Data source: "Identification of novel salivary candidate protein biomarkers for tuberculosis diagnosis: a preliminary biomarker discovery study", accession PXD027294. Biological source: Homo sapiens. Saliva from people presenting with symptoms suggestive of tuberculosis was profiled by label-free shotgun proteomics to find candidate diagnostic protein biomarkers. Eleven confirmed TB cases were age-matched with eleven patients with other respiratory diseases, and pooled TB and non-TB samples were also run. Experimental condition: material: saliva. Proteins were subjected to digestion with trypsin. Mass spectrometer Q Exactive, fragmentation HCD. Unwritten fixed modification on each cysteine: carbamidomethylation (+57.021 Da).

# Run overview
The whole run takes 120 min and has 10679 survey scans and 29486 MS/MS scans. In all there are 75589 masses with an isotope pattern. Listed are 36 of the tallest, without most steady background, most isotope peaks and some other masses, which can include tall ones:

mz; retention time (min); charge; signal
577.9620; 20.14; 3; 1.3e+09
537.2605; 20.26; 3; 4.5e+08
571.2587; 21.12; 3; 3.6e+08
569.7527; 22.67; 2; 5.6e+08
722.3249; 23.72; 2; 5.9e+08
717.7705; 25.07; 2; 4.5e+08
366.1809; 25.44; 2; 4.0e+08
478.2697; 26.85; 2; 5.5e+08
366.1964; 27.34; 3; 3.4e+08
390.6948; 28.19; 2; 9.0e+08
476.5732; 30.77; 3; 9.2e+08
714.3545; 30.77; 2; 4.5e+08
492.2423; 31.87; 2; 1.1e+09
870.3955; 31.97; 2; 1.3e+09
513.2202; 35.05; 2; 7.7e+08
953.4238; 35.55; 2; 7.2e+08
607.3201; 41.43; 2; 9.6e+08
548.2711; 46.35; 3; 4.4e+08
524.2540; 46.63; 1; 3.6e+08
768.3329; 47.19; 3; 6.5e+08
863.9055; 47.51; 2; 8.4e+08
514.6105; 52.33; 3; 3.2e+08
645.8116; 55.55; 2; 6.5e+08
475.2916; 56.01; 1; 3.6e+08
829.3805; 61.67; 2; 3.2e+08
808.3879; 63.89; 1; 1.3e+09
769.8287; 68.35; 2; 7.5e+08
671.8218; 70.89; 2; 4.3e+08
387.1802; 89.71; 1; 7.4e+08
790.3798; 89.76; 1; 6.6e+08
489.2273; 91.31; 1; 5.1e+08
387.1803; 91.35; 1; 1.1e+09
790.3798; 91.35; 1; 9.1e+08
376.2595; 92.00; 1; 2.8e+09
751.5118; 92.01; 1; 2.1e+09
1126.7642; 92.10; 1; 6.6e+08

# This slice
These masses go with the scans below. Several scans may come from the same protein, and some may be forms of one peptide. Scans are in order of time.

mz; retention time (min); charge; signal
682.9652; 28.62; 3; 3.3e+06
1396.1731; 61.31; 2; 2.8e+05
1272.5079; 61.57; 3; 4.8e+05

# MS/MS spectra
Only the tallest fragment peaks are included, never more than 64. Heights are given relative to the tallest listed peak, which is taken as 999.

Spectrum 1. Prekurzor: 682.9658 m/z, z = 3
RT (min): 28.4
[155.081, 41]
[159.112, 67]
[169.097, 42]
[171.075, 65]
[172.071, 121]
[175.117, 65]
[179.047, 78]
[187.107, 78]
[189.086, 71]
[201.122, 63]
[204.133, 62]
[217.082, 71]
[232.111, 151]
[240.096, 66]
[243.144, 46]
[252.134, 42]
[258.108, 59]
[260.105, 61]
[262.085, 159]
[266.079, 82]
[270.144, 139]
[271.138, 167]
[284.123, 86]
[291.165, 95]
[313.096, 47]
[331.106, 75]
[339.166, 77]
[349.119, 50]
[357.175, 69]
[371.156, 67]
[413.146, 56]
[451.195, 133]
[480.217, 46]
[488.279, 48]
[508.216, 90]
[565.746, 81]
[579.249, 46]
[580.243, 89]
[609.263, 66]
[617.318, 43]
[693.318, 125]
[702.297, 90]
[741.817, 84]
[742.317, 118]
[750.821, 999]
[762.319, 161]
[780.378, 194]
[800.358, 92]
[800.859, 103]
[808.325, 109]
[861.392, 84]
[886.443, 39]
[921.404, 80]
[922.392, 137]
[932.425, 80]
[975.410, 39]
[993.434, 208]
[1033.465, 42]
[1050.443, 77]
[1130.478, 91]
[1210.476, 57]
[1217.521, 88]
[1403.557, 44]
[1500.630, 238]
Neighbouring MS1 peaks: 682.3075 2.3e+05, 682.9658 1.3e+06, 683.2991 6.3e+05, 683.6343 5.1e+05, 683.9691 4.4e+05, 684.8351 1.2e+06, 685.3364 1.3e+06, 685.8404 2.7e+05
Sequences that fit:
- VSTCVPGESHANDLECSGK (prob. 99%)
From: Delta and Notch-like epidermal growth factor-related receptor (DNER, Q8NFT8)
Explained peaks:
[155.081, 41] (internal PG)
[159.112, 67] (a(2))
[169.097, 42] (b(2)-H2O)
[171.075, 65] (internal ST-H2O)
[172.071, 121] (none)
[175.117, 65] (none)
[179.047, 78] (none)
[187.107, 78] (b(2))
[189.086, 71] (internal ST)
[201.122, 63] (none)
[204.133, 62] (y(2))
[217.082, 71] (internal ES)
[232.111, 151] (internal CV-CO)
[240.096, 66] (none)
[243.144, 46] (none)
[252.134, 42] (none)
[258.108, 59] (none)
[260.105, 61] (internal CV)
[262.085, 159] (internal TC)
[266.079, 82] (none)
[270.144, 139] (b(3)-H2O)
[271.138, 167] (none)
[284.123, 86] (internal PGE)
[291.165, 95] (y(3))
[313.096, 47] (none)
[331.106, 75] (internal STC-H2O)
[339.166, 77] (none)
[349.119, 50] (internal STC)
[357.175, 69] (none)
[371.156, 67] (internal PGES)
[413.146, 56] (none)
[451.195, 133] (y(4))
[480.217, 46] (none)
[488.279, 48] (none)
[508.216, 90] (internal PGESH)
[565.746, 81] (y(10)^2+)
[579.249, 46] (internal PGESHA)
[580.243, 89] (y(5))
[609.263, 66] (y(11)^2+)
[617.318, 43] (none)
[693.318, 125] (y(6))
[702.297, 90] (y(13)^2+)
[741.817, 84] (y(14)-H2O^2+)
[742.317, 118] (y(14)-NH3^2+)
[750.821, 999] (y(14)^2+)
[762.319, 161] (none)
[780.378, 194] (none)
[800.358, 92] (y(15)^2+)
[800.859, 103] (y(15)^2+ isotope)
[808.325, 109] (none)
[861.392, 84] (none)
[886.443, 39] (none)
[921.404, 80] (none)
[922.392, 137] (y(8))
[932.425, 80] (none)
[975.410, 39] (y(9)-H2O)
[993.434, 208] (y(9))
[1033.465, 42] (none)
[1050.443, 77] (none)
[1130.478, 91] (y(10))
[1210.476, 57] (none)
[1217.521, 88] (y(11))
[1403.557, 44] (none)
[1500.630, 238] (y(14))

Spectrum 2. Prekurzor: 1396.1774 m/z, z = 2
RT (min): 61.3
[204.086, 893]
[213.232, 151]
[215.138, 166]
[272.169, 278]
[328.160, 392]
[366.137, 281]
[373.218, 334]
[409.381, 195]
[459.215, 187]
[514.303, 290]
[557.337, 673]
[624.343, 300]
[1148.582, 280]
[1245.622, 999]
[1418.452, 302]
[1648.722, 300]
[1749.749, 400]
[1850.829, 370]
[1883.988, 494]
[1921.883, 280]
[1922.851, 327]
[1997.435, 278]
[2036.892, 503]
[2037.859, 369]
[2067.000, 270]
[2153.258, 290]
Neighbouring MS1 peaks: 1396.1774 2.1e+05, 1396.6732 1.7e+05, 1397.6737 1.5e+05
Sequences that fit:
- QAQVTLIDATTCNEPQAYNDAITPR at M+1 (prob. 90%)
From: Transmembrane protease serine 11E (TMPRSS11E, Q9UL52)
Explained peaks:
[204.086, 893] (none)
[213.232, 151] (none)
[215.138, 166] (internal TL)
[272.169, 278] (y(2))
[328.160, 392] (b(3))
[366.137, 281] (none)
[373.218, 334] (y(3))
[409.381, 195] (none)
[459.215, 187] (none)
[514.303, 290] (none)
[557.337, 673] (y(5))
[624.343, 300] (b(6)-NH3)
[1148.582, 280] (y(10))
[1245.622, 999] (y(11))
[1418.452, 302] (none)
[1648.722, 300] (y(14))
[1749.749, 400] (none)
[1850.829, 370] (y(16))
[1883.988, 494] (none)
[1921.883, 280] (y(17))
[1922.851, 327] (none)
[1997.435, 278] (none)
[2036.892, 503] (y(18))
[2037.859, 369] (none)
[2067.000, 270] (none)
[2153.258, 290] (none)

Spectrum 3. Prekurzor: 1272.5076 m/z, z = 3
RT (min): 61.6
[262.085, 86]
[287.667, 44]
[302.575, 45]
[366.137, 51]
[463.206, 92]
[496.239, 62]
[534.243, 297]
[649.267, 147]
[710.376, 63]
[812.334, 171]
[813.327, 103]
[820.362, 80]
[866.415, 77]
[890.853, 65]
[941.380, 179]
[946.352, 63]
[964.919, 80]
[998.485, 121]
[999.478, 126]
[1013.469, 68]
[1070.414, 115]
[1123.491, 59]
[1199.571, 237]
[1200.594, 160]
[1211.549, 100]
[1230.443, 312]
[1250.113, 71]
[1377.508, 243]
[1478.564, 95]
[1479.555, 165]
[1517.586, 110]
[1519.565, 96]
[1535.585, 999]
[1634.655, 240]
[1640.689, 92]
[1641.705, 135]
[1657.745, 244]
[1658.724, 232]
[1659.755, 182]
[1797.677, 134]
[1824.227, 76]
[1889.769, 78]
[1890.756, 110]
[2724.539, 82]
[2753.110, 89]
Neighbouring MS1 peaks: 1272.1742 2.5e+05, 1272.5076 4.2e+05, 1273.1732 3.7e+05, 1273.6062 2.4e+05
Sequences that fit:
- CTTKPSEATFSCTCEEQYVGTFCEEYDACQR at M+1 (prob. 90%)
From: Delta and Notch-like epidermal growth factor-related receptor (DNER, Q8NFT8)
Explained peaks:
[262.085, 86] (b(2))
[287.667, 44] (none)
[302.575, 45] (none)
[366.137, 51] (none)
[463.206, 92] (y(3))
[496.239, 62] (none)
[534.243, 297] (y(4))
[649.267, 147] (y(5))
[710.376, 63] (none)
[812.334, 171] (y(6))
[813.327, 103] (none)
[820.362, 80] (none)
[866.415, 77] (none)
[890.853, 65] (y(14)-NH3^2+)
[941.380, 179] (y(7))
[946.352, 63] (none)
[964.919, 80] (none)
[998.485, 121] (none)
[999.478, 126] (none)
[1013.469, 68] (none)
[1070.414, 115] (y(8))
[1123.491, 59] (b(10))
[1199.571, 237] (none)
[1200.594, 160] (none)
[1211.549, 100] (none)
[1230.443, 312] (y(9))
[1250.113, 71] (none)
[1377.508, 243] (y(10))
[1478.564, 95] (y(11))
[1479.555, 165] (none)
[1517.586, 110] (y(12)-H2O)
[1519.565, 96] (none)
[1535.585, 999] (y(12))
[1634.655, 240] (y(13))
[1640.689, 92] (none)
[1641.705, 135] (none)
[1657.745, 244] (none)
[1658.724, 232] (none)
[1659.755, 182] (none)
[1797.677, 134] (none)
[1824.227, 76] (none)
[1889.769, 78] (none)
[1890.756, 110] (none)
[2724.539, 82] (none)
[2753.110, 89] (none)

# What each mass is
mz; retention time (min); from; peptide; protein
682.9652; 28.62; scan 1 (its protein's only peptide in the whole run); VSTCVPGESHANDLECSGK; DNER (rests on one peptide)
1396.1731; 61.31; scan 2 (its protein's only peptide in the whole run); QAQVTLIDATTCNEPQAYNDAITPR at M+1; TMPRSS11E (rests on one peptide)
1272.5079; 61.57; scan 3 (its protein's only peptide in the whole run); CTTKPSEATFSCTCEEQYVGTFCEEYDACQR at M+1; DNER (rests on one peptide)

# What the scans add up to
- Scans 1 and 3: 2 peptides of Delta and Notch-like epidermal growth factor-related receptor (DNER, Q8NFT8). These scans cover residues 304-322 and 325-355 of its 737 residues.